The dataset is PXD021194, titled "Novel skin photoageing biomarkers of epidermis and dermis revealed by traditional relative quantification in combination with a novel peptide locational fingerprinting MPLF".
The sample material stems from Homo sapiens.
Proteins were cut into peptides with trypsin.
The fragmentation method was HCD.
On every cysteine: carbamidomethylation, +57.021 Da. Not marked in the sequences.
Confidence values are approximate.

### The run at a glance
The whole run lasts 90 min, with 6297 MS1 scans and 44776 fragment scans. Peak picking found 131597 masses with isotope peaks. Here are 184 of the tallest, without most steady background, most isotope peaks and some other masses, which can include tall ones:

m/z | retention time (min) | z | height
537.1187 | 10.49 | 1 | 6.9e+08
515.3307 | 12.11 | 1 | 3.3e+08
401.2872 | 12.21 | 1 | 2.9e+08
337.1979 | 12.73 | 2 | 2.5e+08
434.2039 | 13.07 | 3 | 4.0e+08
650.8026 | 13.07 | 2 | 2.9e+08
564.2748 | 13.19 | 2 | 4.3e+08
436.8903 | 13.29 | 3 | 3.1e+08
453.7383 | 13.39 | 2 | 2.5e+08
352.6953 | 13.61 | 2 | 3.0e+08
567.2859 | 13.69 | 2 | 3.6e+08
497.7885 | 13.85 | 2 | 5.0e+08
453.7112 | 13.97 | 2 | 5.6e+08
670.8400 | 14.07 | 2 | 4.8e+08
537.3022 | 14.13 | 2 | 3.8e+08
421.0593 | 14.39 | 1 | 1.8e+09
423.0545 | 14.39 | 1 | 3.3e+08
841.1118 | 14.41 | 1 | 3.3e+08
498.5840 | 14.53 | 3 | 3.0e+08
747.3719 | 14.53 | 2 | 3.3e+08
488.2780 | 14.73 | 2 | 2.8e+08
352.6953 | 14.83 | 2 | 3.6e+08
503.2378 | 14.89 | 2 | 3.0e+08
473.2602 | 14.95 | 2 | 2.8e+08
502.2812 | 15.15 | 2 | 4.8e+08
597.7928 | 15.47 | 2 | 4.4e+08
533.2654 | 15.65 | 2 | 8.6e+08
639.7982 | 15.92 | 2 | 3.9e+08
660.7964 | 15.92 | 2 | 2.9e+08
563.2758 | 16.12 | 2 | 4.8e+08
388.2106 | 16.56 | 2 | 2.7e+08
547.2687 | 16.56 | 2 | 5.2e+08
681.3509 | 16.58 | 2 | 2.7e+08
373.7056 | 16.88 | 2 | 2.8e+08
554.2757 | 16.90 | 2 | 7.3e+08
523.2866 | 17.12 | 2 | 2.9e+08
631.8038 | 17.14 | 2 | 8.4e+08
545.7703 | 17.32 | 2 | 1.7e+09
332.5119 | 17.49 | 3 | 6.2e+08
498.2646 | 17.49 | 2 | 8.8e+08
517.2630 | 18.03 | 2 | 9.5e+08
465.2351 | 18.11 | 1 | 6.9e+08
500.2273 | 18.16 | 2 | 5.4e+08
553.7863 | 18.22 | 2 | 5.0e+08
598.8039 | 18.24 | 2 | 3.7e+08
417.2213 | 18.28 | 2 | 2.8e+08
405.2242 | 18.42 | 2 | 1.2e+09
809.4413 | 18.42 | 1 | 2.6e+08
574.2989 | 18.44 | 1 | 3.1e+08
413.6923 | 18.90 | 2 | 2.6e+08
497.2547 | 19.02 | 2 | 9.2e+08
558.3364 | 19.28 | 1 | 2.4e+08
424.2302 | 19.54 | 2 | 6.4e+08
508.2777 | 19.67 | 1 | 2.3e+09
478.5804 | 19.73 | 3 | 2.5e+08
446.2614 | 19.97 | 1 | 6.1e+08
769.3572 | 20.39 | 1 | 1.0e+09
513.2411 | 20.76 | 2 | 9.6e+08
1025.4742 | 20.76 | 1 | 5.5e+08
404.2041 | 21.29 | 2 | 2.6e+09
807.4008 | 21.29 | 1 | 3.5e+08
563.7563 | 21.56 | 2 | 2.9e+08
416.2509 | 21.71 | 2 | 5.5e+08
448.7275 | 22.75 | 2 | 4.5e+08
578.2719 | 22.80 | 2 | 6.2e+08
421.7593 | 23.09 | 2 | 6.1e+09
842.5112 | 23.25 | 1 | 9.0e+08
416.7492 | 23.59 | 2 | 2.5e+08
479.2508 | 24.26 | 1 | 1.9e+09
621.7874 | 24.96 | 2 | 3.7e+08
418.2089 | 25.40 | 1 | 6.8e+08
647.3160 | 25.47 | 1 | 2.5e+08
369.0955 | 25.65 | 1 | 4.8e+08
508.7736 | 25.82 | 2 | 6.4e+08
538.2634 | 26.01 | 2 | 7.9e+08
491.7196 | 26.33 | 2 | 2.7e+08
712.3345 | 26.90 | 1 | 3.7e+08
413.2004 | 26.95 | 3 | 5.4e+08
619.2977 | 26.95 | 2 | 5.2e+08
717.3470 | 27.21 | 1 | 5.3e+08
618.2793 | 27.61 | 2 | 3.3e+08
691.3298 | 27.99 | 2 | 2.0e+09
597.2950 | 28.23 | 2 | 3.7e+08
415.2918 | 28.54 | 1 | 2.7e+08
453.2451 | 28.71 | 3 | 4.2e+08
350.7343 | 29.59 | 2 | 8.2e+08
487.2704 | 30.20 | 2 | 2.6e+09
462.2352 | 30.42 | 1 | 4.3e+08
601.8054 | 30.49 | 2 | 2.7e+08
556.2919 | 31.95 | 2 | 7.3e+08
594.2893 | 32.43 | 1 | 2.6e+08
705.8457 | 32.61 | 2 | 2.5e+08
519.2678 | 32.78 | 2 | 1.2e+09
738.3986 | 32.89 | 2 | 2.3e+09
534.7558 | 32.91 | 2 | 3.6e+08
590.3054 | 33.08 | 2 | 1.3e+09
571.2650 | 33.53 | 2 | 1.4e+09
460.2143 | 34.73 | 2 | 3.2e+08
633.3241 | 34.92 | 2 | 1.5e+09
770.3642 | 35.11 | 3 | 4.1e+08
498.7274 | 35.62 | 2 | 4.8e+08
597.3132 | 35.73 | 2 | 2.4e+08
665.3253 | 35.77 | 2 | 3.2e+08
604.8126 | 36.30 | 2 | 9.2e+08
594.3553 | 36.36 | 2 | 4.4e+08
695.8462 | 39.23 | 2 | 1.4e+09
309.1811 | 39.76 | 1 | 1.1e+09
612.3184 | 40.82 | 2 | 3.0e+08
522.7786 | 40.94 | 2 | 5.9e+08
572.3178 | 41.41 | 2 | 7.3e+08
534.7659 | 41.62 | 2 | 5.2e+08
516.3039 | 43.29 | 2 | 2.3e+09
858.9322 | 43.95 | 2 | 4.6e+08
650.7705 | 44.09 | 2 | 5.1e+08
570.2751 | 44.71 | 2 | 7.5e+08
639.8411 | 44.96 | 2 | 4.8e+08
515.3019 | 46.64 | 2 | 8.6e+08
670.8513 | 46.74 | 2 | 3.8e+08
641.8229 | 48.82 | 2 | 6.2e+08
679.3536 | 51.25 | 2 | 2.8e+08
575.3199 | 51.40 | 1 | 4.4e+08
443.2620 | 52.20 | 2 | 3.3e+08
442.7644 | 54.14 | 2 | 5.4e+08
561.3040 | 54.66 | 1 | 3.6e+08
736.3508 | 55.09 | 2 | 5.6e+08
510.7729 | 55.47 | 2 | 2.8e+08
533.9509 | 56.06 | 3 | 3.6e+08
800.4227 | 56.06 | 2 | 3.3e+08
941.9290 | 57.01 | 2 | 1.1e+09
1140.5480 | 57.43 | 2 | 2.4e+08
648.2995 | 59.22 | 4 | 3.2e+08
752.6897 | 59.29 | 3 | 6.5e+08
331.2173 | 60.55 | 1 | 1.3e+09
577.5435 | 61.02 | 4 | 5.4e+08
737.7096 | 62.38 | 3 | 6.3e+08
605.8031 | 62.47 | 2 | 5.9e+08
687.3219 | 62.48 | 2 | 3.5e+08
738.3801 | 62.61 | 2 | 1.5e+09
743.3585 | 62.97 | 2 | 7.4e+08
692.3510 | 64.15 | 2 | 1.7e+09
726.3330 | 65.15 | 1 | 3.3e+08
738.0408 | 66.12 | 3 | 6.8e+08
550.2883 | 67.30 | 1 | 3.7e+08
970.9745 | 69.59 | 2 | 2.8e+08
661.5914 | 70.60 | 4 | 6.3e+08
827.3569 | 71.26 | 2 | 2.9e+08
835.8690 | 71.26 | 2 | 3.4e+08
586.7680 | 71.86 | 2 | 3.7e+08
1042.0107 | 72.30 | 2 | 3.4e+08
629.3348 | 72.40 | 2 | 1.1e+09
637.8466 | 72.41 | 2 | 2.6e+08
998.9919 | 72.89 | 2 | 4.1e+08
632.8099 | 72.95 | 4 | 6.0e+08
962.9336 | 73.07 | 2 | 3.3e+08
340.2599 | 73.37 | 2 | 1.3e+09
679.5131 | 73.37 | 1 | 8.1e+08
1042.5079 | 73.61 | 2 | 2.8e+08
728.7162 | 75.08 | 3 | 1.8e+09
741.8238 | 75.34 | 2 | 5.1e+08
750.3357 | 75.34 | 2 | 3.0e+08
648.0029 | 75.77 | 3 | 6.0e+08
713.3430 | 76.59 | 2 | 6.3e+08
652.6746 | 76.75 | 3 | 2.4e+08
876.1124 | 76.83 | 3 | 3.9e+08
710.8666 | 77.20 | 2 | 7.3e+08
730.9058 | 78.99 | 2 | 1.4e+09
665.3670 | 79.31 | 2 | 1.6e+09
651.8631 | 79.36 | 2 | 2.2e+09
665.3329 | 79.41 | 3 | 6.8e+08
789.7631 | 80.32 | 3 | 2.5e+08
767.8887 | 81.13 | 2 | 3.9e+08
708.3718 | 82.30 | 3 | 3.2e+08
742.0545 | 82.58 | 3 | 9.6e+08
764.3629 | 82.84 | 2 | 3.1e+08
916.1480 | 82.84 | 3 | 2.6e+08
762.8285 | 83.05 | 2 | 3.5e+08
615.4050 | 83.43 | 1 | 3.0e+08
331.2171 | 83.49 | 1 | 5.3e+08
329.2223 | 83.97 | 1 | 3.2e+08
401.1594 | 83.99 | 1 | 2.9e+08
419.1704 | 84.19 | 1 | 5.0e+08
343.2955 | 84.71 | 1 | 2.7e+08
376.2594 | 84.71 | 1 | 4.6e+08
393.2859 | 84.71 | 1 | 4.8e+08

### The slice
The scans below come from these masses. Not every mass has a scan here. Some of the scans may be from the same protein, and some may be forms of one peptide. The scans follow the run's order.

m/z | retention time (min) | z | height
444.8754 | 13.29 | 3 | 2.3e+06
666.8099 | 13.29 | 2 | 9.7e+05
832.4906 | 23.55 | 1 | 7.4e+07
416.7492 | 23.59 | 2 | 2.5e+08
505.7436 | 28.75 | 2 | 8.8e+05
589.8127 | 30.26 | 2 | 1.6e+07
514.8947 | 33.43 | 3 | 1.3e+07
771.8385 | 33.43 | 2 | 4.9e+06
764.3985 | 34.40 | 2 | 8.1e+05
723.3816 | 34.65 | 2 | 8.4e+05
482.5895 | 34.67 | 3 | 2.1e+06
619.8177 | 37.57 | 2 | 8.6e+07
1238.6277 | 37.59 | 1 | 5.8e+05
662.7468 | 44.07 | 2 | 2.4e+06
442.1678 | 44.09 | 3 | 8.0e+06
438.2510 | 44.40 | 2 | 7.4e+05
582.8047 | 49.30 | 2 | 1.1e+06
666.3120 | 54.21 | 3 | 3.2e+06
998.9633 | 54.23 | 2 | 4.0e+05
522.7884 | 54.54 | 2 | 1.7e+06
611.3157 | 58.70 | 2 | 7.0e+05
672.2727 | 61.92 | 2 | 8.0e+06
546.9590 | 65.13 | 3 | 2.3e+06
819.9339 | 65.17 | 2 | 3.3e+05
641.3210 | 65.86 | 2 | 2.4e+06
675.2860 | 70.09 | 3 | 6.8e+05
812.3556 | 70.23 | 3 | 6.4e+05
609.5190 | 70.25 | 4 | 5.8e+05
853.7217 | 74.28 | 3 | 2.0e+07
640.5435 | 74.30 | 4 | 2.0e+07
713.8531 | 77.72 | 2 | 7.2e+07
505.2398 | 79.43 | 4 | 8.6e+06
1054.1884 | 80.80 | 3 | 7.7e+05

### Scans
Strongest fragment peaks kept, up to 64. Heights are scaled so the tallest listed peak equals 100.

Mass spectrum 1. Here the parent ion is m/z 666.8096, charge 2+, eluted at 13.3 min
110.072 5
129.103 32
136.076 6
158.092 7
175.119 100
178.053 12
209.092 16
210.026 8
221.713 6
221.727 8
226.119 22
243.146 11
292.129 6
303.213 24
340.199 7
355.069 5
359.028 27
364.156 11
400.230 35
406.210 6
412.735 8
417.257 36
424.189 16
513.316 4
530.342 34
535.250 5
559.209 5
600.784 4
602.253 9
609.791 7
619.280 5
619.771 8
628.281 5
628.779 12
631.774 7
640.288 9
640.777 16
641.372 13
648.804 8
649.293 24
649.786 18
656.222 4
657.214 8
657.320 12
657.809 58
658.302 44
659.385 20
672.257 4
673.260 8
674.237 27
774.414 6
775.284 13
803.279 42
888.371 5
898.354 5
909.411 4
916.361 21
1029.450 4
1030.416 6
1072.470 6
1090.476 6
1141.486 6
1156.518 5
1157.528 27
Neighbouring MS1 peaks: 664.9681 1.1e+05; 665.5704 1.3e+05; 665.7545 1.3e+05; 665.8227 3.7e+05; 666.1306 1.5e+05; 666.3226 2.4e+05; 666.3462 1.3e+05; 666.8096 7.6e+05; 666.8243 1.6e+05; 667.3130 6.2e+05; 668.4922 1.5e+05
Ion assignments: 175.119 (y1); 657.809 (parent-H2O++); 658.302 (parent-NH3++); 803.279 (b6); 417.257 (y3); 400.230 (y3-NH3); 530.342 (y4); 674.237 (b5); 303.213 (y2); 226.119 (b2-NH3); 916.361 (b7); 659.385 (y5); 641.372 (y5-H2O); 775.284 (a6); 243.146 (b2); 657.214 (b5-NH3); 609.791 (y9++); 158.092 (y1-NH3); 1141.486 (b9-NH3); 136.076 (Imm-Y); 1072.470 (y8-H2O); 774.414 (y6); 406.210 (b3); 1090.476 (y8); 1030.416 (b8); 559.209 (b4); 898.354 (b7-H2O); 888.371 (a7); 656.222 (b5-H2O); 513.316 (y4-NH3); 600.784 (y9-H2O++)
Plausible peptides:
- NKYEDEINKR and an aluminium ion in place of three protons (+23.958 Da), position not fixed by the fragments (confidence 90%)

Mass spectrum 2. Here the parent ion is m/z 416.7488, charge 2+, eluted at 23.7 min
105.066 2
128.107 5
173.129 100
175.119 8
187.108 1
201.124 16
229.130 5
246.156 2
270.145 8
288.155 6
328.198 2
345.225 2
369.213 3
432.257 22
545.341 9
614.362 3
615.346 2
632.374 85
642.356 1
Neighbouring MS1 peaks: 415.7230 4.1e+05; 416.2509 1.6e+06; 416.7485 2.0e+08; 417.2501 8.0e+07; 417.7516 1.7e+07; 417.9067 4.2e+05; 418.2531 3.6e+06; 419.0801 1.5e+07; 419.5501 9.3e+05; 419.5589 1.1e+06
Ion assignments: 173.129 (a2); 632.374 (y6); 432.257 (y4); 201.124 (b2); 545.341 (y5); 175.119 (y1); 270.145 (b3-H2O); 288.155 (b3); 229.130 (y2-NH3); 614.362 (y6-H2O); 345.225 (y3); 328.198 (y3-NH3); 246.156 (y2); 615.346 (y6-NH3); 187.108 (int SV)
Plausible peptides:
- SISISVAR (confidence 99%)

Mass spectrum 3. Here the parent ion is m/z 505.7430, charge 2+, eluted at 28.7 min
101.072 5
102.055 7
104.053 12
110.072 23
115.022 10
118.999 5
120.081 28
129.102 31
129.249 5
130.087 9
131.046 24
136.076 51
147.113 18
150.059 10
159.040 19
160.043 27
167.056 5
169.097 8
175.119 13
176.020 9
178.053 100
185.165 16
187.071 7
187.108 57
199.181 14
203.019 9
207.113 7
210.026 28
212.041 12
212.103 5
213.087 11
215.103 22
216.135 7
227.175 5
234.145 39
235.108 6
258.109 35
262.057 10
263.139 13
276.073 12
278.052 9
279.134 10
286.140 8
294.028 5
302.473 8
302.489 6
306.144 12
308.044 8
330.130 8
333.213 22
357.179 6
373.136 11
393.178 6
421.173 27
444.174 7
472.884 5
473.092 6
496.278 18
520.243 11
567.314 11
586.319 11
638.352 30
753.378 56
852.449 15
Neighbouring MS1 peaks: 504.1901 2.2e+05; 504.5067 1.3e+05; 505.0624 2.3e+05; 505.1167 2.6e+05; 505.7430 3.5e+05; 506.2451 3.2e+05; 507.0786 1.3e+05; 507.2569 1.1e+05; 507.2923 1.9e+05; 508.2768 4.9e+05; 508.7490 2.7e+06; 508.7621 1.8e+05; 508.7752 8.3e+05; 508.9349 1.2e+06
Ion assignments: 753.378 (y7); 136.076 (Imm-Y); 234.145 (y2); 258.109 (b2); 129.102 (y1-H2O); 638.352 (y6); 421.173 (int DAAY); 131.046 (a1); 333.213 (y3); 159.040 (b1); 147.113 (y1); 496.278 (y4); 852.449 (y8); 306.144 (int AAY); 567.314 (y5); 373.136 (b3); 130.087 (y1-NH3); 286.140 (int VDA); 216.135 (y2-H2O); 444.174 (b4); 357.179 (int VDAA)
Plausible peptides:
- [+43.0058]-DVDAAYVSK (confidence 90%)

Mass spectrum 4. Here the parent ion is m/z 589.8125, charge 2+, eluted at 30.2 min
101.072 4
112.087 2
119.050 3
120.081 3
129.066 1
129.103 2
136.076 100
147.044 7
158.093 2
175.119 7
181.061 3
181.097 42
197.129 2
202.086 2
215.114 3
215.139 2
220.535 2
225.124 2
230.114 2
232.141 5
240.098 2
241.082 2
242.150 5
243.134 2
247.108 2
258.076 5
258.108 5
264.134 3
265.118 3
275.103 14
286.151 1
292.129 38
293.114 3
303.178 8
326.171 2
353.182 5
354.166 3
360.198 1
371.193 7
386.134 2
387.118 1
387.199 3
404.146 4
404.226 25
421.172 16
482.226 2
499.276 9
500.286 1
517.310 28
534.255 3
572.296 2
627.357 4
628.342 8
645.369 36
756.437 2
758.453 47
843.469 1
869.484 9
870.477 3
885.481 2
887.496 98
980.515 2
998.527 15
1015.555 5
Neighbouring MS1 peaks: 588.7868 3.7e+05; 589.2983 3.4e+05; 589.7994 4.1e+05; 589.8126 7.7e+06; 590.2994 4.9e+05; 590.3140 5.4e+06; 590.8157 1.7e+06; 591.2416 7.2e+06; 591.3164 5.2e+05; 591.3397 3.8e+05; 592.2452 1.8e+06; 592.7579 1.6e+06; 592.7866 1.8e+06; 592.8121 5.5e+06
Ion assignments: 136.076 (Imm-Y); 887.496 (y8); 758.453 (y7); 292.129 (b2); 645.369 (y6); 517.310 (y5); 404.226 (y4); 421.172 (b3); 998.527 (y9-NH3); 275.103 (b2-NH3); 499.276 (y9-H2O++); 869.484 (y8-H2O); 628.342 (y6-NH3); 303.178 (y3); 175.119 (y1); 371.193 (int QEL); 1015.555 (y9); 242.150 (int LQ); 258.108 (int QE); 353.182 (int QEL-H2O); 232.141 (y2); 404.146 (b3-NH3); 627.357 (y6-H2O); 101.072 (Imm-Q); 870.477 (y8-NH3); 264.134 (a2); 387.199 (y4-NH3); 534.255 (b4); 215.114 (y2-NH3); 215.139 (int IT); 158.093 (y1-NH3); 240.098 (int QE-H2O); 225.124 (int EL-H2O); 197.129 (int IT-H2O); 230.114 (int TAG); 112.087 (Imm-R-NH3); 243.134 (int EL); 129.066 (int AG); 500.286 (y5-NH3); 286.151 (y3-NH3)
Plausible peptides:
- YQELQITAGR (confidence 99%)

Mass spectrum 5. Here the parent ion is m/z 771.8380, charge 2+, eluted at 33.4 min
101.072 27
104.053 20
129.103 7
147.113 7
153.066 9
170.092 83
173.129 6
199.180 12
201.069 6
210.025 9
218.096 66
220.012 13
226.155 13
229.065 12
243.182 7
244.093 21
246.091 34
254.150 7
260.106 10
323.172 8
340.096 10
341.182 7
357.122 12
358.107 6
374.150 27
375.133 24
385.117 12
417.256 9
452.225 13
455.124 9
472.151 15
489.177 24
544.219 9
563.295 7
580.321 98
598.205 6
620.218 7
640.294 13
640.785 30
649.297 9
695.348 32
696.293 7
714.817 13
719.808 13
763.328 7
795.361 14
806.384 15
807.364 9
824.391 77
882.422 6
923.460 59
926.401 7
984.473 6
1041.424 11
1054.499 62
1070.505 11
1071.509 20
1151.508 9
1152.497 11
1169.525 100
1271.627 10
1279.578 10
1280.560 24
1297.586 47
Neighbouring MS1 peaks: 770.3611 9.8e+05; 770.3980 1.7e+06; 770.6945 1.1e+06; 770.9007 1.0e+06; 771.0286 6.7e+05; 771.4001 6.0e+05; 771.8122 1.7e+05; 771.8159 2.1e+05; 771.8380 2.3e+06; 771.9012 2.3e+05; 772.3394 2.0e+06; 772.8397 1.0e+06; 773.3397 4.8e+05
Ion assignments: 1169.525 (y9); 580.321 (y4); 824.391 (y6); 218.096 (a2); 1054.499 (y8); 923.460 (y7); 1297.586 (y10); 246.091 (b2); 695.348 (y5); 640.785 (y10-NH3++); 101.072 (Imm-Q); 374.150 (b3); 375.133 (int MQD); 489.177 (b4); 1280.560 (y10-NH3); 244.093 (int QD); 104.053 (Imm-M); 472.151 (b4-NH3); 806.384 (y6-H2O); 640.294 (y10-H2O++); 714.817 (y11++); 229.065 (b2-NH3); 357.122 (b3-NH3); 1152.497 (y9-NH3); 1279.578 (y10-H2O); 260.106 (int MQ); 417.256 (y3); 807.364 (y6-NH3); 1151.508 (y9-H2O); 649.297 (y10++); 763.328 (parent-NH3++); 563.295 (y4-NH3); 129.103 (y1-H2O); 620.218 (b5); 147.113 (y1)
Plausible peptides:
- NMQDMVEDYRNK (confidence 99%)

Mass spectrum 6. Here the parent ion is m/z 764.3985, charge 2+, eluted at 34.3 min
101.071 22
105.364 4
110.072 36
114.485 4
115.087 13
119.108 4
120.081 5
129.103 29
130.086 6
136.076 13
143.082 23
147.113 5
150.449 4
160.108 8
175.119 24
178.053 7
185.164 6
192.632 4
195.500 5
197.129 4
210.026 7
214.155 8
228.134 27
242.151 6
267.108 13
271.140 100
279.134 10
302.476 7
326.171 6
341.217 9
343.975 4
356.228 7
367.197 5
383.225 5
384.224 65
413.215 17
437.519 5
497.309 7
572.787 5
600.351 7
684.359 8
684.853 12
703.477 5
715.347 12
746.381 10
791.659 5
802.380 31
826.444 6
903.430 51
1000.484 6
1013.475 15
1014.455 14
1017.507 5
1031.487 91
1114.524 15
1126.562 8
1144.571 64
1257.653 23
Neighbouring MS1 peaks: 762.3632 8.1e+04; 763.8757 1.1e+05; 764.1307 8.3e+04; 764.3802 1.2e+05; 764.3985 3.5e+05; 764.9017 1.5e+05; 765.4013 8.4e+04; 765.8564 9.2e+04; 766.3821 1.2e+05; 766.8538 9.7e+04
Ion assignments: 271.140 (b2); 1031.487 (y9); 384.224 (b3); 1144.571 (y10); 903.430 (y8); 110.072 (Imm-H); 802.380 (y7); 175.119 (y1); 1257.653 (y11); 143.082 (b1); 101.071 (Imm-Q); 1013.475 (y9-H2O); 1014.455 (y9-NH3); 115.087 (a1); 684.853 (y12-NH3++); 715.347 (y6); 1126.562 (y10-H2O); 684.359 (y12-H2O++); 214.155 (int QI-CO); 356.228 (a3); 497.309 (b4); 242.151 (int QI); 572.787 (y10++); 367.197 (b3-NH3)
Plausible peptides:
- [+43.0058]-VQIIQTSTNTSHR (confidence 90%)

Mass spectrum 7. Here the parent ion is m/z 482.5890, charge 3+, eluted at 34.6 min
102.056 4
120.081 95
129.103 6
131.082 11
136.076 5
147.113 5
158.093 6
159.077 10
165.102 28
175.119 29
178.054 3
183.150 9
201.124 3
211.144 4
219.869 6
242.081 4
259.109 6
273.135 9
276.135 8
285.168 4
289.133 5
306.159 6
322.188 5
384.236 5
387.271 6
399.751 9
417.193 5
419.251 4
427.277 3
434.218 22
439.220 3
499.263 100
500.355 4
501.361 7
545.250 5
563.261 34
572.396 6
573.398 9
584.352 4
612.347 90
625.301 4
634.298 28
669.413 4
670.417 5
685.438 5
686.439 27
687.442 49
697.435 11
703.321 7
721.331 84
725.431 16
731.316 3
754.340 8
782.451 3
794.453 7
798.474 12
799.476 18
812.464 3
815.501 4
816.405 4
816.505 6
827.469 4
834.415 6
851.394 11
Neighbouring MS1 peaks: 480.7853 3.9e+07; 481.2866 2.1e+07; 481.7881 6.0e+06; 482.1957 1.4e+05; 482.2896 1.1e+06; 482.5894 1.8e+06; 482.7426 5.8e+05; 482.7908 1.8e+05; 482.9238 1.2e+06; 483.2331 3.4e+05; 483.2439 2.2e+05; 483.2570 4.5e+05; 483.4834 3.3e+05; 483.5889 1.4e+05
Ion assignments: 499.263 (b4); 612.347 (b5); 721.331 (y6); 563.261 (y4); 175.119 (y1); 634.298 (y5); 434.218 (y3); 725.431 (b6); 131.082 (int SA-CO); 697.435 (a6); 159.077 (int SA); 794.453 (b7-H2O); 703.321 (y6-H2O); 306.159 (y2); 158.093 (y1-NH3); 834.415 (y7); 545.250 (y4-H2O); 417.193 (y3-NH3); 289.133 (y2-NH3); 384.236 (b3); 102.056 (Imm-E); 584.352 (a5); 285.168 (b2); 816.405 (y7-H2O); 812.464 (b7); 201.124 (int LS)
Plausible peptides:
- RQVDLLSAEQMR (confidence 99%)

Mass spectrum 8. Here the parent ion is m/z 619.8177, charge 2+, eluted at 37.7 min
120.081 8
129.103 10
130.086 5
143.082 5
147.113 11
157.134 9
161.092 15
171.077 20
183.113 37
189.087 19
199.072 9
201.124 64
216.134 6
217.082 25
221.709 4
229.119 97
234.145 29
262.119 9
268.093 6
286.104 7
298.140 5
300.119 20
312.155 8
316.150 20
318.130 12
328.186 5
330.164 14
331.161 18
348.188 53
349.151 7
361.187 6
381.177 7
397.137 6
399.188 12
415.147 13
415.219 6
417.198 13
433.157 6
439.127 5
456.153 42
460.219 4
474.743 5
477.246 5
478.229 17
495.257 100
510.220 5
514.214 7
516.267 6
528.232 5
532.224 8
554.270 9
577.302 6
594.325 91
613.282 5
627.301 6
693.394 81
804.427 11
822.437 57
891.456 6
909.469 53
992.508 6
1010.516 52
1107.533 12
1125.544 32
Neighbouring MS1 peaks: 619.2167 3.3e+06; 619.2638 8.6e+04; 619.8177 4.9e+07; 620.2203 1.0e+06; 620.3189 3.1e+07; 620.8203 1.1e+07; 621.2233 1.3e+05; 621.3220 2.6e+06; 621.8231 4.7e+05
Ion assignments: 495.257 (y4); 229.119 (b2); 594.325 (y5); 693.394 (y6); 201.124 (a2); 822.437 (y7); 909.469 (y8); 348.188 (y3); 1010.516 (y9); 1125.544 (y10); 234.145 (y2); 217.082 (int DT); 316.150 (int SEV); 300.119 (int TSE-H2O); 171.077 (int TS-H2O); 189.087 (int TS); 331.161 (y3-NH3); 478.229 (y4-NH3); 161.092 (int TS-CO); 330.164 (b3); 417.198 (b4); 399.188 (b4-H2O); 1107.533 (y10-H2O); 318.130 (int TSE); 804.427 (y7-H2O); 147.113 (y1); 129.103 (y1-H2O); 262.119 (int FN); 554.270 (y10-H2O++); 199.072 (int DT-H2O); 120.081 (Imm-F); 312.155 (b3-H2O); 349.151 (int FNS); 216.134 (y2-H2O); 433.157 (int DTSE); 415.219 (int SEVV); 361.187 (int VFN); 577.302 (y5-NH3); 992.508 (y9-H2O); 627.301 (b6-H2O); 298.140 (int SEV-H2O); 477.246 (y4-H2O); 528.232 (b5-H2O); 130.086 (y1-NH3); 328.186 (int EVV)
Plausible peptides:
- LDTSEVVFNSK (confidence 99%)

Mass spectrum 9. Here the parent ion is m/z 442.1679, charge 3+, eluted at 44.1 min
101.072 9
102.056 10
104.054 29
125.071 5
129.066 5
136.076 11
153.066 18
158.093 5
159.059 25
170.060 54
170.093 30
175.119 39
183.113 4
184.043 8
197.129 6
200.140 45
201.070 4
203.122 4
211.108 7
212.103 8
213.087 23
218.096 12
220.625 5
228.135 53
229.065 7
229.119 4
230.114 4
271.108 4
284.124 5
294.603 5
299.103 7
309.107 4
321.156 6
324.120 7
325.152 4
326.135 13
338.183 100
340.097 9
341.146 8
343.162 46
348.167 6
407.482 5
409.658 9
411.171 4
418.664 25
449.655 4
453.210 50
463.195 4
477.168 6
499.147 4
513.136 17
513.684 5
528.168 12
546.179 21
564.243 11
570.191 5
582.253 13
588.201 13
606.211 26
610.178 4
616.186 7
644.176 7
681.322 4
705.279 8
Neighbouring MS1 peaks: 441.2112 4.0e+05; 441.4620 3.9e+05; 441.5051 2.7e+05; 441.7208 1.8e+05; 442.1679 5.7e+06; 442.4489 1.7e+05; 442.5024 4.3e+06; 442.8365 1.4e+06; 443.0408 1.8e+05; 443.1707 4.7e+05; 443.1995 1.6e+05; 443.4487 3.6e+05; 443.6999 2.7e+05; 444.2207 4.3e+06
Ion assignments: 338.183 (y2); 453.210 (y3); 175.119 (y1); 104.054 (Imm-M); 513.136 (b4); 582.253 (y4); 218.096 (a2); 136.076 (Imm-Y); 564.243 (y4-H2O); 102.056 (Imm-E); 101.072 (Imm-Q); 644.176 (b5); 229.065 (b2-NH3); 321.156 (y2-NH3); 158.093 (y1-NH3); 499.147 (int D[+23.9581]MVE); 681.322 (y5)
Plausible peptides:
- NMQDMVEDYR with an aluminium ion in place of three protons (+23.958 Da); the site is not settled (confidence 90%)

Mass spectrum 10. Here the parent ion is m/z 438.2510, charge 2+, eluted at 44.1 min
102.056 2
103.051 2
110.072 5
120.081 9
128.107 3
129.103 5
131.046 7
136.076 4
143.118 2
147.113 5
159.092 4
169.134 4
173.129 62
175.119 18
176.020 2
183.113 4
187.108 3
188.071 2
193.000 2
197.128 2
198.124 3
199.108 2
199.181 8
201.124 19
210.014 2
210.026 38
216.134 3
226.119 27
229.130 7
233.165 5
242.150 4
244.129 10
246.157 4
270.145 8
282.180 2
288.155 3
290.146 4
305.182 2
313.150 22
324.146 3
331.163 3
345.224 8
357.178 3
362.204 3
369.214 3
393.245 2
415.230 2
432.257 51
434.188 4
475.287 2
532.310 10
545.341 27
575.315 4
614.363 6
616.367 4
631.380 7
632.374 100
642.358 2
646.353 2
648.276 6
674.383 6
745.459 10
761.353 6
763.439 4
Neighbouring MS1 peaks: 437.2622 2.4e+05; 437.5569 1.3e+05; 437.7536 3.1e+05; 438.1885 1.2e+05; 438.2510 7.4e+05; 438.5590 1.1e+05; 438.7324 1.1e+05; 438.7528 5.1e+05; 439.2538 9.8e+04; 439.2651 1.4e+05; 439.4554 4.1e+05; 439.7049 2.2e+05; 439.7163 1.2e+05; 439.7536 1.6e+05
Against scan 2, the neutral mass is about 43.00 Da heavier. Shared peaks include scan 2's y1, y2, y3, y4, y5 and y6. Moved by the same mass: scan 2's b2 to 244.129, b3 to 331.163.
Ion assignments: 632.374 (y6); 173.129 (int IS-CO); 432.257 (y4); 226.119 (b2-H2O); 545.341 (y5); 313.150 (b3-H2O); 201.124 (int IS); 175.119 (y1); 745.459 (y7); 244.129 (b2); 270.145 (int SIS-H2O); 345.224 (y3); 131.046 (b1); 229.130 (y2-NH3); 614.363 (y6-H2O); 246.157 (y2); 183.113 (int IS-H2O); 187.108 (int SV); 288.155 (int SIS); 331.163 (b3); 216.134 (a2); 103.051 (a1); 415.230 (y4-NH3)
Plausible peptides:
- [+43.0058]-SISISVAR (confidence 90%)

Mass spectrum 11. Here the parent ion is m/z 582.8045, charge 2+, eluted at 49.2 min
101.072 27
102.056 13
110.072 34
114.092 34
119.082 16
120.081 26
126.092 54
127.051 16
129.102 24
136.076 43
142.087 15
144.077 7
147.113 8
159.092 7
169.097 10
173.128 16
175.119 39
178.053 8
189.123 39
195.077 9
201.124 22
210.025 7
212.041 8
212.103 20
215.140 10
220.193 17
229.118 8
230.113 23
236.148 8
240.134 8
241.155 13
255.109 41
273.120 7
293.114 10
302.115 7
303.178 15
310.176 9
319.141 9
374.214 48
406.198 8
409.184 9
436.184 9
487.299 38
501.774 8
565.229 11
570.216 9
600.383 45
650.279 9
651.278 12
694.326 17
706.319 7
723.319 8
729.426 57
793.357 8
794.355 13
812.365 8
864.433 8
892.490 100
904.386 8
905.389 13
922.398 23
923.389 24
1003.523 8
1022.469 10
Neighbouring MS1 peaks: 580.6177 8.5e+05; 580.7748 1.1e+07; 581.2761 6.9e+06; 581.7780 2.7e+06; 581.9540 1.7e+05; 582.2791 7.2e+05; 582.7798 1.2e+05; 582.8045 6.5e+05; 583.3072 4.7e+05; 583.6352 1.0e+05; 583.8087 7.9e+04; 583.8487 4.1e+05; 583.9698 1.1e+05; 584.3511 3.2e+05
Ion assignments: 892.490 (y7); 729.426 (y6); 374.214 (y3); 600.383 (y5); 136.076 (Imm-Y); 255.109 (b2-H2O); 175.119 (y1); 487.299 (y4); 101.072 (Imm-Q); 303.178 (y2); 102.056 (Imm-E); 565.229 (b4); 436.184 (b3); 501.774 (y8-H2O++); 1003.523 (y8-NH3); 406.198 (int YEL); 273.120 (b2)
Plausible peptides:
- [+43.0058]-TQYELIAQR (confidence 90%)

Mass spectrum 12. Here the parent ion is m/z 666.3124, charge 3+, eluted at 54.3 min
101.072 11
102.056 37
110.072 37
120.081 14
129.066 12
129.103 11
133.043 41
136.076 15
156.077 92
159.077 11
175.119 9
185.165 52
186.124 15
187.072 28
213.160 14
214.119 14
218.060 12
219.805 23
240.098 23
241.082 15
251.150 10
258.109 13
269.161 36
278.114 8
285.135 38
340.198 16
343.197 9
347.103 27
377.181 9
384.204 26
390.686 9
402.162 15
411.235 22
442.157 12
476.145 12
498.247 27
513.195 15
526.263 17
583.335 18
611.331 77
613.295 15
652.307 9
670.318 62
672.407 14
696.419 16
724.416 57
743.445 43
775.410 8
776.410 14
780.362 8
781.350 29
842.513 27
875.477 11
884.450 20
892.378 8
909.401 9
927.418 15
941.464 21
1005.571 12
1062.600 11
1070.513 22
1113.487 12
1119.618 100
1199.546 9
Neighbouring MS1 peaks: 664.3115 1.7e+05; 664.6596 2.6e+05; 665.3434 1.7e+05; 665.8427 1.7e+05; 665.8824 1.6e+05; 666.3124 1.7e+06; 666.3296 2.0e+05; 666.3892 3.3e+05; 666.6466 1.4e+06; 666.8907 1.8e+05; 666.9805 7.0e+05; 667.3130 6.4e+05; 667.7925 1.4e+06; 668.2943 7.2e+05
Ion assignments: 156.077 (y1); 611.331 (b5); 670.318 (y7); 724.416 (b6); 133.043 (Imm-C(cam)); 285.135 (b2); 102.056 (Imm-E); 110.072 (Imm-H); 269.161 (y2); 781.350 (y8-NH3); 187.072 (int GE); 347.103 (int CGE); 498.247 (b4); 384.204 (b3); 240.098 (int EQ-H2O); 1070.513 (b9); 411.235 (y4); 941.464 (b8); 884.450 (b7); 583.335 (a5); 526.263 (y5); 696.419 (a6); 340.198 (y3); 613.295 (y6); 927.418 (y9); 186.124 (int VN-CO); 402.162 (int EQGS); 120.081 (Imm-F); 214.119 (int VN); 258.109 (int EQ); 218.060 (int CG); 1113.487 (y11); 476.145 (int CGEE); 159.077 (int GE-CO); 101.072 (Imm-Q); 251.150 (y2-H2O); 652.307 (y7-H2O); 390.686 (y8-H2O++); 909.401 (y9-H2O); 1199.546 (b10); 780.362 (y8-H2O)
Plausible peptides:
- FHVNLLCGEEQGSDAALH (confidence 99%)

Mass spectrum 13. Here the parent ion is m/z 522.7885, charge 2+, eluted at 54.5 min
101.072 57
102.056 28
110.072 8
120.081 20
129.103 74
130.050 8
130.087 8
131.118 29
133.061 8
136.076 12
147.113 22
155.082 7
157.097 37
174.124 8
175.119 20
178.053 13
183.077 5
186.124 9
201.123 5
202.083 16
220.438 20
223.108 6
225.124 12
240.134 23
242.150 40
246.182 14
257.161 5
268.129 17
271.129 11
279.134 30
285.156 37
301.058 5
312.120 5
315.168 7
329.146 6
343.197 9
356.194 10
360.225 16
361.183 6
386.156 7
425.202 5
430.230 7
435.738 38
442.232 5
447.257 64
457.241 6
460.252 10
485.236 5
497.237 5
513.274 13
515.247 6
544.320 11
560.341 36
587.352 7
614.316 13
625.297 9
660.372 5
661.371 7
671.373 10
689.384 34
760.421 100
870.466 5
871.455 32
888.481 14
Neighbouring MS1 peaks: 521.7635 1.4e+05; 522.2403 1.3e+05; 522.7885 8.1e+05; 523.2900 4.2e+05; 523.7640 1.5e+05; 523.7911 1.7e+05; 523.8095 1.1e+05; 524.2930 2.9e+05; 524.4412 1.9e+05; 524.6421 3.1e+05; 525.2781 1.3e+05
Ion assignments: 760.421 (y7); 129.103 (a1); 447.257 (y4); 101.072 (Imm-Q); 435.738 (y8-H2O++); 285.156 (b2); 157.097 (b1); 560.341 (y5); 689.384 (y6); 871.455 (y8-NH3); 102.056 (Imm-E); 147.113 (y1); 268.129 (b2-NH3); 202.083 (int SN); 360.225 (y3); 888.481 (y8); 246.182 (y2); 356.194 (b3); 671.373 (y6-H2O); 343.197 (y3-NH3); 130.087 (y1-NH3); 430.230 (y4-NH3); 315.168 (int ISN); 329.146 (int QAE); 457.241 (a4); 201.123 (int IS); 442.232 (int QAEI); 485.236 (b4); 257.161 (a2); 870.466 (y8-H2O)
Plausible peptides:
- [+43.0058]-LQAEISNVK (confidence 90%)

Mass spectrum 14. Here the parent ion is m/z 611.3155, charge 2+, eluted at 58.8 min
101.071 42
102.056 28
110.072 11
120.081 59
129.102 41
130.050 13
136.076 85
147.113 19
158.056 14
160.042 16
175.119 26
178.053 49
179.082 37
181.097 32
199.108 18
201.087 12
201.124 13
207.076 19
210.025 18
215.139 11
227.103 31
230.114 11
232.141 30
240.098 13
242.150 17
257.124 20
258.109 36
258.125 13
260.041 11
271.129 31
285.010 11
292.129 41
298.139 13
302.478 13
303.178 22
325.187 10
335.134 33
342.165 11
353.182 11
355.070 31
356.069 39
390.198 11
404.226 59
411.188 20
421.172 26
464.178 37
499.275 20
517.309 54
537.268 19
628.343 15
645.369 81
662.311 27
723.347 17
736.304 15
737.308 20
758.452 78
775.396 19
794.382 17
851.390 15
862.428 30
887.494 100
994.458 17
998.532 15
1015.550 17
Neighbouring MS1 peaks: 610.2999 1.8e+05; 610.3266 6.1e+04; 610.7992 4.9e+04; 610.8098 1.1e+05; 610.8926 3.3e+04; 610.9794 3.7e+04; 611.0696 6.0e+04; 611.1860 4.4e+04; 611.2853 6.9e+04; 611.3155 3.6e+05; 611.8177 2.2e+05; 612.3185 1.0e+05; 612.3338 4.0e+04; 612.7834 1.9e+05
Relative to scan 4, this peptide measures about 43.01 Da heavier. Recurring here: scan 4's y2, y3, y4, y5, y6, y7, y8 and y9. Shifted by that mass: that scan's b2 to 335.134, b3 to 464.178.
Ion assignments: 887.494 (y8); 136.076 (Imm-Y); 645.369 (y6); 758.452 (y7); 404.226 (y4); 517.309 (y5); 101.071 (Imm-Q); 464.178 (b3); 179.082 (a1); 258.109 (int QE); 335.134 (b2); 232.141 (y2); 102.056 (Imm-E); 175.119 (y1); 303.178 (y3); 499.275 (y9-H2O++); 207.076 (b1); 1015.550 (y9); 242.150 (int LQ); 998.532 (y9-NH3); 628.343 (y6-NH3); 240.098 (int QE-H2O); 215.139 (int IT); 230.114 (int TAG)
Plausible peptides:
- [+43.0058]-YQELQITAGR (confidence 90%)

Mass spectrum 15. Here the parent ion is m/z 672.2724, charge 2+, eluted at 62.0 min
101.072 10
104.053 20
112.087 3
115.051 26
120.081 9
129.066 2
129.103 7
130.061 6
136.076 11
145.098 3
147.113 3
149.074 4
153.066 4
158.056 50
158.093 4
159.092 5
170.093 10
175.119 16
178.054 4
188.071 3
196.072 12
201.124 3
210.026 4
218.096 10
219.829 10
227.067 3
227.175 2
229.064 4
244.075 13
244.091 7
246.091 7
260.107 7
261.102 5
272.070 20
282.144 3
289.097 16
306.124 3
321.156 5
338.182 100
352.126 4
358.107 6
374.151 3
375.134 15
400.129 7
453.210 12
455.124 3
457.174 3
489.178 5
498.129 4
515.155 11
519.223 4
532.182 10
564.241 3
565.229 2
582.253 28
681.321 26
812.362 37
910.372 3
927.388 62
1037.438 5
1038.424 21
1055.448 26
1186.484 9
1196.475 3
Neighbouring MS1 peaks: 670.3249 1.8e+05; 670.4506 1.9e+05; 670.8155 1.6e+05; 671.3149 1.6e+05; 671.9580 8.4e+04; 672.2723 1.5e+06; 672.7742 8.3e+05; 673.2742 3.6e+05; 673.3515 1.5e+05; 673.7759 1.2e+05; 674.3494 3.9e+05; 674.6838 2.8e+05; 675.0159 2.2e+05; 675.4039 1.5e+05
Against scan 9, this peptide measures about 19.05 Da heavier. The peaks in common include scan 9's y1, y2, y3, y4 and y5. Shifted by that mass: that scan's b4 to 532.182.
Ion assignments: 338.182 (y2); 927.388 (y7); 158.056 (b1); 812.362 (y6); 582.253 (y4); 1055.448 (y8); 681.321 (y5); 1038.424 (y8-NH3); 272.070 (b2-NH3); 104.053 (Imm-M); 175.119 (y1); 289.097 (b2); 375.134 (int MQD); 453.210 (y3); 136.076 (Imm-Y); 515.155 (b4-NH3); 101.072 (Imm-Q); 532.182 (b4); 1186.484 (y9); 260.107 (int MQ); 400.129 (b3-NH3); 244.091 (int QD); 130.061 (a1); 261.102 (a2); 1037.438 (y8-H2O); 321.156 (y2-NH3); 158.093 (y1-NH3); 519.223 (y8-H2O++); 112.087 (Imm-R-NH3); 564.241 (y4-H2O); 565.229 (y4-NH3)
Plausible peptides:
- [+43.0058]-NMQDMVEDYR (confidence 80%)

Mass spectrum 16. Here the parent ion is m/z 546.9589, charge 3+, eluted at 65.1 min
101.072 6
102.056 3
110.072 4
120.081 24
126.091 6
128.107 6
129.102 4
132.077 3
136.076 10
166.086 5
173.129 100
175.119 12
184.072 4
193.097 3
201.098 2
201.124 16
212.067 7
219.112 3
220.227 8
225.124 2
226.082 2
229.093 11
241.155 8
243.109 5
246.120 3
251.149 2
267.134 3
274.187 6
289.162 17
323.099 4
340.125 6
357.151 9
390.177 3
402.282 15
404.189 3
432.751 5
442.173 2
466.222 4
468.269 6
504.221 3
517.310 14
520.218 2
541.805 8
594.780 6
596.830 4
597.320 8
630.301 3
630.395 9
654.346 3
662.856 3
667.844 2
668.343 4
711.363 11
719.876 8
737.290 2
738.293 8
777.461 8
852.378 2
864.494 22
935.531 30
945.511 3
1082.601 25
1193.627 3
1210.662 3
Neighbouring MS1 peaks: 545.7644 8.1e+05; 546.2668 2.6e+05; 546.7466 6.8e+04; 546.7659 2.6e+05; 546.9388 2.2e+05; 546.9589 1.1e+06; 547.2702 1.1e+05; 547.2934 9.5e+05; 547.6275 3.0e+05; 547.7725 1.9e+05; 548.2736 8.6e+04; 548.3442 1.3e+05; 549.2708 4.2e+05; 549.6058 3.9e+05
Ion assignments: 173.129 (a2); 935.531 (y8); 1082.601 (y9); 120.081 (Imm-F); 864.494 (y7); 201.124 (b2); 402.282 (y3); 517.310 (y4); 175.119 (y1); 229.093 (int NN); 711.363 (y12-NH3++); 630.395 (y5); 357.151 (int NNQ); 777.461 (y6); 597.320 (y10-NH3++); 541.805 (y9++); 719.876 (y12++); 468.269 (y8++); 101.072 (Imm-Q); 274.187 (y2); 432.751 (y7++); 243.109 (int NQ); 596.830 (y10-H2O++); 662.856 (y11++); 1210.662 (y10); 219.112 (int FA); 504.221 (int NNQF); 654.346 (y11-NH3++); 390.177 (int NQF); 1193.627 (y10-NH3); 201.098 (int NN-CO)
Plausible peptides:
- SLNNQFASFIDKVR (confidence 99%)

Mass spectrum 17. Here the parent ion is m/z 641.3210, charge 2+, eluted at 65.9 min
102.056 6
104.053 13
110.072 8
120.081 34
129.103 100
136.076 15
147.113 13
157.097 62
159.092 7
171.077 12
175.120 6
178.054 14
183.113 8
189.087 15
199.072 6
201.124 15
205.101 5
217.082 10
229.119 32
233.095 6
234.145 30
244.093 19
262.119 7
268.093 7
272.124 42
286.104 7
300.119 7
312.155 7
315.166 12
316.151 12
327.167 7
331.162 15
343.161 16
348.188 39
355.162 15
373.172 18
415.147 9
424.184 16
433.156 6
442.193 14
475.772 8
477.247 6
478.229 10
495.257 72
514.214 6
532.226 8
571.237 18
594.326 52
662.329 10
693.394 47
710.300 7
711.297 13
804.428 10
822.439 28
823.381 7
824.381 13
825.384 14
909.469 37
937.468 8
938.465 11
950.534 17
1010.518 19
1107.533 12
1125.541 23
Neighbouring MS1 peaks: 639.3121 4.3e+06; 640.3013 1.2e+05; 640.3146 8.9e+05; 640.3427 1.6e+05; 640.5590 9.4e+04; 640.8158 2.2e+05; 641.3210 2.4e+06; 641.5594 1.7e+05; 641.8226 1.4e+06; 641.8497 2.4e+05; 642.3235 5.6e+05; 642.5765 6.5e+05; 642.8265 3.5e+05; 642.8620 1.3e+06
Relative to scan 8, this peptide measures about 43.01 Da heavier. The peaks in common include scan 8's y3, y4, y5, y6, y7, y8, y9 and y10. Moved by the same mass: scan 8's b2 to 272.124, b3 to 373.172.
Ion assignments: 129.103 (a1); 495.257 (y4); 157.097 (b1); 594.326 (y5); 693.394 (y6); 272.124 (b2); 348.188 (y3); 909.469 (y8); 120.081 (Imm-F); 229.119 (int EV); 234.145 (y2); 822.439 (y7); 1125.541 (y10); 1010.518 (y9); 571.237 (b5-H2O); 373.172 (b3); 355.162 (b3-H2O); 189.087 (int TS); 201.124 (int EV-CO); 331.162 (y3-NH3); 442.193 (b4-H2O); 147.113 (y1); 171.077 (int TS-H2O); 1107.533 (y10-H2O); 316.151 (int SEV); 217.082 (int DT); 478.229 (y4-NH3); 804.428 (y7-H2O); 262.119 (int FN); 199.072 (int DT-H2O); 433.156 (int DTSE); 477.247 (y4-H2O); 102.056 (Imm-E)
Plausible peptides:
- [+43.0058]-LDTSEVVFNSK (confidence 90%)

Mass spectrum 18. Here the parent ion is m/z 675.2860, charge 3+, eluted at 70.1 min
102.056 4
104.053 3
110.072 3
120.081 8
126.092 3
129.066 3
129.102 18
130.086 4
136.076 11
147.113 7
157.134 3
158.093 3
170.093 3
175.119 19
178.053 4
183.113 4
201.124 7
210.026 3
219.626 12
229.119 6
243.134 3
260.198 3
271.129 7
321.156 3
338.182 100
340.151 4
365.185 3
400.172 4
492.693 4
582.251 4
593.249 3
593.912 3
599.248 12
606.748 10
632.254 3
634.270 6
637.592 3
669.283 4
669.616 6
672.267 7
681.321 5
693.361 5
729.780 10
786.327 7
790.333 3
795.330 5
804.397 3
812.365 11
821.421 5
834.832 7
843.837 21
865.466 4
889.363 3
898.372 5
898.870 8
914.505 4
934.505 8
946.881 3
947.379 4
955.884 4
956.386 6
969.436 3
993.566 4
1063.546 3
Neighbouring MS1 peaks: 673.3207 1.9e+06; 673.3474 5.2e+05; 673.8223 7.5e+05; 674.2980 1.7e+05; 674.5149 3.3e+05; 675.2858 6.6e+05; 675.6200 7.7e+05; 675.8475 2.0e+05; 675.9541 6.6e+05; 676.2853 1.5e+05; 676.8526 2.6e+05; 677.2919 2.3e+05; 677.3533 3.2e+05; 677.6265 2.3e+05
Compared with scan 9, the neutral mass is about 699.35 Da heavier. The peaks in common include scan 9's y1, y2, y4 and y5.
Ion assignments: 338.182 (y2); 843.837 (b14++); 175.119 (y1); 599.248 (y14+++); 136.076 (Imm-Y); 812.365 (y6); 606.748 (b10++); 898.870 (y14++ isotope); 201.124 (a2); 786.327 (b13++); 672.267 (b11++); 834.832 (b14-H2O++); 669.616 (parent-NH3+++); 229.119 (b2); 956.386 (y15++ isotope); 681.321 (y5); 795.330 (y6-NH3); 898.372 (y14++); 102.056 (Imm-E); 947.379 (y15-H2O++ isotope); 669.283 (parent-H2O+++); 582.251 (y4); 955.884 (y15++); 243.134 (int EL); 158.093 (y1-NH3); 321.156 (y2-NH3); 637.592 (y15+++); 946.881 (y15-H2O++); 790.333 (y12++); 889.363 (y14-H2O++); 104.053 (Imm-M)
Plausible peptides:
- LDSELKNMQDMVEDYR + a calcium ion in place of two protons (+37.947 Da) (site open) (confidence 90%)

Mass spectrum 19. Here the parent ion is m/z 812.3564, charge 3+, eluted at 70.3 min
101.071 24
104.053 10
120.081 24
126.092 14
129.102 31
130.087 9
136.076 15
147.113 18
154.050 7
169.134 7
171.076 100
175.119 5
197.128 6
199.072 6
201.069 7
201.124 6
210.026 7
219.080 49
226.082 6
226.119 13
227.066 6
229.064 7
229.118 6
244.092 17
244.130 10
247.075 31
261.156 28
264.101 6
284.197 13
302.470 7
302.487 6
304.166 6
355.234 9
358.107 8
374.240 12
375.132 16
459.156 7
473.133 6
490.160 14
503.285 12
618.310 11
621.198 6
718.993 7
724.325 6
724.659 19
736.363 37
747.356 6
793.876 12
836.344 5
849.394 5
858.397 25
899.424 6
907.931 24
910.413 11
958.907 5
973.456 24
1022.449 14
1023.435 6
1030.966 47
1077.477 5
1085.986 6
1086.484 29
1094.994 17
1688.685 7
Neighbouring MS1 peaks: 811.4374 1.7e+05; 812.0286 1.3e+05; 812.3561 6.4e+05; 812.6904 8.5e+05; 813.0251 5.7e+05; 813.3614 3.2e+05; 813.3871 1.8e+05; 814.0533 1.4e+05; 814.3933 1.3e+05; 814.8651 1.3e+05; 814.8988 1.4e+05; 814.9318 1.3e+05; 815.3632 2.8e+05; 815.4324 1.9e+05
Ion assignments: 219.080 (a2); 1030.966 (y16++); 736.363 (y11++); 247.075 (b2); 129.102 (y1-H2O); 1086.484 (y17-NH3++); 261.156 (y2); 858.397 (y13++); 973.456 (y15++); 907.931 (y14++); 101.071 (Imm-Q); 147.113 (y1); 244.092 (int QD); 1094.994 (y17++); 375.132 (b3); 136.076 (Imm-Y); 1022.449 (y16-NH3++); 490.160 (b4); 793.876 (y12++); 503.285 (y4); 374.240 (y3); 910.413 (y7); 618.310 (y5); 104.053 (Imm-M); 244.130 (y2-NH3); 130.087 (y1-NH3); 358.107 (b3-NH3); 229.064 (b2-H2O); 899.424 (y14-NH3++); 1085.986 (y17-H2O++); 747.356 (y6); 229.118 (int VE); 201.124 (int VE-CO); 621.198 (b5); 473.133 (b4-NH3); 836.344 (b13-NH3++); 849.394 (y13-H2O++)
Plausible peptides:
- N[+0.9840]MQDMVEDYRNKYEDEINK (confidence 98%)

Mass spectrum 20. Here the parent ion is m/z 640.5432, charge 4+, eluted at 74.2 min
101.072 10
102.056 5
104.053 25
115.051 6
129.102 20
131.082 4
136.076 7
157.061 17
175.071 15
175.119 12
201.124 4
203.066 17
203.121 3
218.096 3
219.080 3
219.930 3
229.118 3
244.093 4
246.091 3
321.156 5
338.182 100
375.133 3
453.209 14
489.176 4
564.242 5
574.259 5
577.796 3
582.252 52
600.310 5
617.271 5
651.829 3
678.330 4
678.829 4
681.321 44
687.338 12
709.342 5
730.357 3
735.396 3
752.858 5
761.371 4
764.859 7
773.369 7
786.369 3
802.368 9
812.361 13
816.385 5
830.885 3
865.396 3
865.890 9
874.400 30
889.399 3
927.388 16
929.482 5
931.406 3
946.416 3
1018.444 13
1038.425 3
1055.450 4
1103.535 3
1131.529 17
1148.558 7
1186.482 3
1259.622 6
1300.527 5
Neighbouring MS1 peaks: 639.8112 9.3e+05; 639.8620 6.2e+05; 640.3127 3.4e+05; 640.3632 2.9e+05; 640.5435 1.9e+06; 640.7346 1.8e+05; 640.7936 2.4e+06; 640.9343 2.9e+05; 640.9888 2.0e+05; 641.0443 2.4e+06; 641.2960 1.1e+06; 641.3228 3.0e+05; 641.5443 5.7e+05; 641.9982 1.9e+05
Against scan 18, the neutral mass is about 535.31 Da heavier. Shared peaks include that scan's y1, y2, y4, y5 and y6. Shifted by that mass, divided by the ion's charge: that scan's b10++ to 874.400 (b15++ here).
Ion assignments: 338.182 (y2); 582.252 (y4); 681.321 (y5); 874.400 (b15++); 104.053 (Imm-M); 1131.529 (b10); 203.066 (b2); 927.388 (y7); 175.071 (a2); 453.209 (y3); 812.361 (y6); 1018.444 (b9); 175.119 (y1); 687.338 (b6); 101.072 (Imm-Q); 865.890 (b15-NH3++); 802.368 (b7); 136.076 (Imm-Y); 1259.622 (b11); 1300.527 (y10); 752.858 (b13++); 102.056 (Imm-E); 574.259 (b5); 321.156 (y2-NH3); 564.242 (y4-H2O); 244.093 (int DQ); 678.829 (b12-NH3++); 489.176 (int NMQD); 1055.450 (y8); 678.330 (b12-H2O++); 201.124 (int LD-CO); 931.406 (b16-NH3++); 1186.482 (y9); 246.091 (int NM); 865.396 (b15-H2O++); 229.118 (int LD); 889.399 (b8); 1103.535 (a10); 1038.425 (y8-NH3); 786.369 (y19+++); 218.096 (int NM-CO); 375.133 (int MQD)
Plausible peptides:
- SDQSRLDSELKNMQDMVEDYR (confidence 99%)

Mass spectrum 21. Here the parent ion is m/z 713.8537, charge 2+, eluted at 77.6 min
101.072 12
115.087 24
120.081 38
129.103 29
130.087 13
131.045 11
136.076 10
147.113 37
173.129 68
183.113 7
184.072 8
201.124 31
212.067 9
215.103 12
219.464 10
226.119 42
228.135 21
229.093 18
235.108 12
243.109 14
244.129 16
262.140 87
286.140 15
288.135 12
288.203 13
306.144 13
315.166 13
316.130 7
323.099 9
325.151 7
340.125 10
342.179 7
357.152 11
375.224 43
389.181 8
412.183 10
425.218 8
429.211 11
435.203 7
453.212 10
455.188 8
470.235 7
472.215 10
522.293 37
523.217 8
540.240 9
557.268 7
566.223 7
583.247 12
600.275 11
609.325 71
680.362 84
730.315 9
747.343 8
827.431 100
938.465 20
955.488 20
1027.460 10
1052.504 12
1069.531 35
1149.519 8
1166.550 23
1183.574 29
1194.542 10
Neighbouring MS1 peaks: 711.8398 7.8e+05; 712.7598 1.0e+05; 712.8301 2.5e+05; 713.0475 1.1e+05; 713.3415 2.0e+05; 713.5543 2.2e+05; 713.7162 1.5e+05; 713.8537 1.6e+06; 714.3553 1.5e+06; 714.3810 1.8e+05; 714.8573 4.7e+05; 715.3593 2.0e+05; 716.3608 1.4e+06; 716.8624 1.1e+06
Ion assignments: 827.431 (y7); 262.140 (y2); 680.362 (y6); 609.325 (y5); 375.224 (y3); 226.119 (b2-H2O); 120.081 (Imm-F); 147.113 (y1); 522.293 (y4); 1069.531 (y9); 1183.574 (y10); 129.103 (y1-H2O); 1166.550 (y10-NH3); 228.135 (int LN); 938.465 (y8-NH3); 955.488 (y8); 229.093 (int NN); 244.129 (b2); 243.109 (int NQ); 306.144 (int FAS); 130.087 (y1-NH3); 235.108 (int SF); 583.247 (b5-NH3); 288.135 (int FAS-H2O); 101.072 (Imm-Q); 1052.504 (y9-NH3); 131.045 (b1); 600.275 (b5); 357.152 (int NNQ); 472.215 (b4); 453.212 (int FASF); 730.315 (b6-NH3); 747.343 (b6); 455.188 (b4-NH3); 342.179 (int LNN); 470.235 (int LNNQ)
Plausible peptides:
- [+43.0058]-SLNNQFASFIDK (confidence 75%)

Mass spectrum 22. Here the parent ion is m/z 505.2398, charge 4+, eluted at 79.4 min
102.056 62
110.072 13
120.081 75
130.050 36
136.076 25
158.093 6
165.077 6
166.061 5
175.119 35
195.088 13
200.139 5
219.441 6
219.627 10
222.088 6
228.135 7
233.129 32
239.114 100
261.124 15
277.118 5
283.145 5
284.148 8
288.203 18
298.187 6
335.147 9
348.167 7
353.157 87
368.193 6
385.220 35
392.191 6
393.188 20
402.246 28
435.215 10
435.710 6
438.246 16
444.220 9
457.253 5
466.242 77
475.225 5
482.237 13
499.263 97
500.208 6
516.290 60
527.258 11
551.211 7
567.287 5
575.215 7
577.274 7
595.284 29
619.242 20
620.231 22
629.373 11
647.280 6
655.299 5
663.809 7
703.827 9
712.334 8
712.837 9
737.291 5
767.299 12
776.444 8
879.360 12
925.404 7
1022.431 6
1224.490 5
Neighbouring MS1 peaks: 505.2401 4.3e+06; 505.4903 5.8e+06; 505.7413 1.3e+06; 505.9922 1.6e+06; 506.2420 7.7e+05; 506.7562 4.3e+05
Ion assignments: none
Plausible peptides: unassigned

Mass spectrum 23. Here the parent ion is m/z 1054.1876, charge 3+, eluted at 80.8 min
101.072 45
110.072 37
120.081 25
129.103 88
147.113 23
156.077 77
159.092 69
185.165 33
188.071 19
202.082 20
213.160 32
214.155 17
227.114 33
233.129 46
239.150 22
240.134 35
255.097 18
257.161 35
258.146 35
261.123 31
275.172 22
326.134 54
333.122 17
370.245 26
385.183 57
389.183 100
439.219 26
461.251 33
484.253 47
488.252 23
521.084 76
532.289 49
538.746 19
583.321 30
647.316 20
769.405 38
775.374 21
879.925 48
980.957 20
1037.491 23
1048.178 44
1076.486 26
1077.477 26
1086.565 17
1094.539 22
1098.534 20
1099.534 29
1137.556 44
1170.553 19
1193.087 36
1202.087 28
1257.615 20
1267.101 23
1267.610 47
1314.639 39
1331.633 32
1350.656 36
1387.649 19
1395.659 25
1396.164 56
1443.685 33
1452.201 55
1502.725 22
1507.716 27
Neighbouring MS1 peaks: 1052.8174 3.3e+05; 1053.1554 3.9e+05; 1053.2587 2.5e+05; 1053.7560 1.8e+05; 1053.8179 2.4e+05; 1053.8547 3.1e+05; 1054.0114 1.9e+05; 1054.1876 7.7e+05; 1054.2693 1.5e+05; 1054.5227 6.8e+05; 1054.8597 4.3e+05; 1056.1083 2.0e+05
Ion assignments: 129.103 (y1-H2O); 159.092 (Imm-W); 1396.164 (y24++ isotope); 1452.201 (y25++); 532.289 (y4); 879.925 (y15++); 1267.610 (y22++ isotope); 101.072 (Imm-Q); 1048.178 (parent-NH3+++); 1137.556 (y20++); 1314.639 (b23++); 1193.087 (b21++); 257.161 (b2); 240.134 (b2-NH3); 258.146 (y2-NH3); 1443.685 (y25-NH3++); 461.251 (y3); 1507.716 (y26-NH3++); 370.245 (b3); 1395.659 (y24++); 1037.491 (y18++); 147.113 (y1); 1267.101 (y22++); 275.172 (y2); 239.150 (b2-H2O); 775.374 (y6); 980.957 (y17++); 647.316 (y5); 1086.565 (b9)
Plausible peptides:
- KQIEQMQSLISDAEERGEQALQDAWQK selected as M+1 (confidence 99%)

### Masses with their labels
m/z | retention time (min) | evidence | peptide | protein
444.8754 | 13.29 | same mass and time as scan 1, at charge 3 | NKYEDEINKR with an aluminium ion in place of three protons (+23.958 Da); the site is not settled | KRT1 (or a close relative)
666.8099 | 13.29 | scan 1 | NKYEDEINKR + an aluminium ion in place of three protons (+23.958 Da) (site open) | KRT1 (or a close relative)
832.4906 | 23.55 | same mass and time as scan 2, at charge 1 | SISISVAR | KRT1 (or a close relative)
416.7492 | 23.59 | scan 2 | SISISVAR | KRT1 (or a close relative)
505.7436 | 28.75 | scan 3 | [+43.0058]-DVDAAYVSK | KRT77 (or a close relative)
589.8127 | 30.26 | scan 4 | YQELQITAGR | KRT77 (or a close relative)
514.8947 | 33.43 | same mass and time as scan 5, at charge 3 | NMQDMVEDYRNK | KRT1 (or a close relative)
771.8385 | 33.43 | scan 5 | NMQDMVEDYRNK | KRT1 (or a close relative)
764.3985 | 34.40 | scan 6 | [+43.0058]-VQIIQTSTNTSHR | KRT77 (or a close relative)
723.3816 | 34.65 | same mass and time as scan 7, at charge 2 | RQVDLLSAEQMR | KRT77 (or a close relative)
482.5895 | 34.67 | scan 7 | RQVDLLSAEQMR | KRT77 (or a close relative)
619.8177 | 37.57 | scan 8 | LDTSEVVFNSK | LGALS7
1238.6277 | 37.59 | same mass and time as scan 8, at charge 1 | LDTSEVVFNSK | LGALS7
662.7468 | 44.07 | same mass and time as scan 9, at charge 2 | NMQDMVEDYR + an aluminium ion in place of three protons (+23.958 Da) (site open) | KRT1 (or a close relative)
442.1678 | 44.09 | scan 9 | NMQDMVEDYR with an aluminium ion in place of three protons (+23.958 Da) (unlocalised) | KRT1 (or a close relative)
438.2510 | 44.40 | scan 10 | [+43.0058]-SISISVAR | KRT1 (or a close relative)
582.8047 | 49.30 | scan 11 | [+43.0058]-TQYELIAQR | KRT77 (or a close relative)
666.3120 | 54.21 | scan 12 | FHVNLLCGEEQGSDAALH | LGALS7
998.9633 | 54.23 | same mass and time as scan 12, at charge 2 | FHVNLLCGEEQGSDAALH | LGALS7
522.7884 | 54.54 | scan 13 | [+43.0058]-LQAEISNVK | KRT77 (or a close relative)
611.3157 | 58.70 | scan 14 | [+43.0058]-YQELQITAGR | KRT77 (or a close relative)
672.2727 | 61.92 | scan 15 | [+43.0058]-NMQDMVEDYR (uncertain) | KRT1 (or a close relative), if the peptide is right
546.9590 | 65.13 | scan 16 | SLNNQFASFIDKVR | KRT1 (or a close relative)
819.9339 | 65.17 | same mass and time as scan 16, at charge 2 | SLNNQFASFIDKVR | KRT1 (or a close relative)
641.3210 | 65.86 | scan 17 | [+43.0058]-LDTSEVVFNSK | LGALS7
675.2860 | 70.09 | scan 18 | LDSELKNMQDMVEDYR + a calcium ion in place of two protons (+37.947 Da) (site open) | KRT1 (or a close relative)
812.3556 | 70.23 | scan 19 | N[+0.9840]MQDMVEDYRNKYEDEINK | KRT1 (or a close relative)
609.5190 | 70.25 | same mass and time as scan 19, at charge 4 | N[+0.9840]MQDMVEDYRNKYEDEINK | KRT1 (or a close relative)
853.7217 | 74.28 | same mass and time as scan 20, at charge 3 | SDQSRLDSELKNMQDMVEDYR | KRT1 (or a close relative)
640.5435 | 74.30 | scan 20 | SDQSRLDSELKNMQDMVEDYR | KRT1 (or a close relative)
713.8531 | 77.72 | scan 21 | [+43.0058]-SLNNQFASFIDK (uncertain) | KRT1 (or a close relative), if the peptide is right
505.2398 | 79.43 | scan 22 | no label | -
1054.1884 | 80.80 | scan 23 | KQIEQMQSLISDAEERGEQALQDAWQK selected as M+1 | KRT77 (or a close relative)

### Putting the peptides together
- Scans 1, 2, 5, 9, 10, 16, 18, 19 and 20: 8 peptides of Keratin, type II cytoskeletal 1 (KRT1, P04264). These scans cover residues 75-82, 186-199 and 247-277 of its 644 residues. 1 of the peptides could also come from a close relative. Scans 15 and 21 may belong here too.
- Scans 3, 4, 6, 7, 11, 13, 14 and 23: 7 peptides of Keratin, type II cytoskeletal 1b (KRT77, Q7Z794). These scans cover residues 224-235, 274-282, 340-348, 361-370, 392-427 and 562-574 of its 578 residues.
- Scans 8, 12 and 17: 2 peptides of Galectin-7 (LGALS7, P47929). These scans cover residues 33-50 and 55-65 of its 136 residues.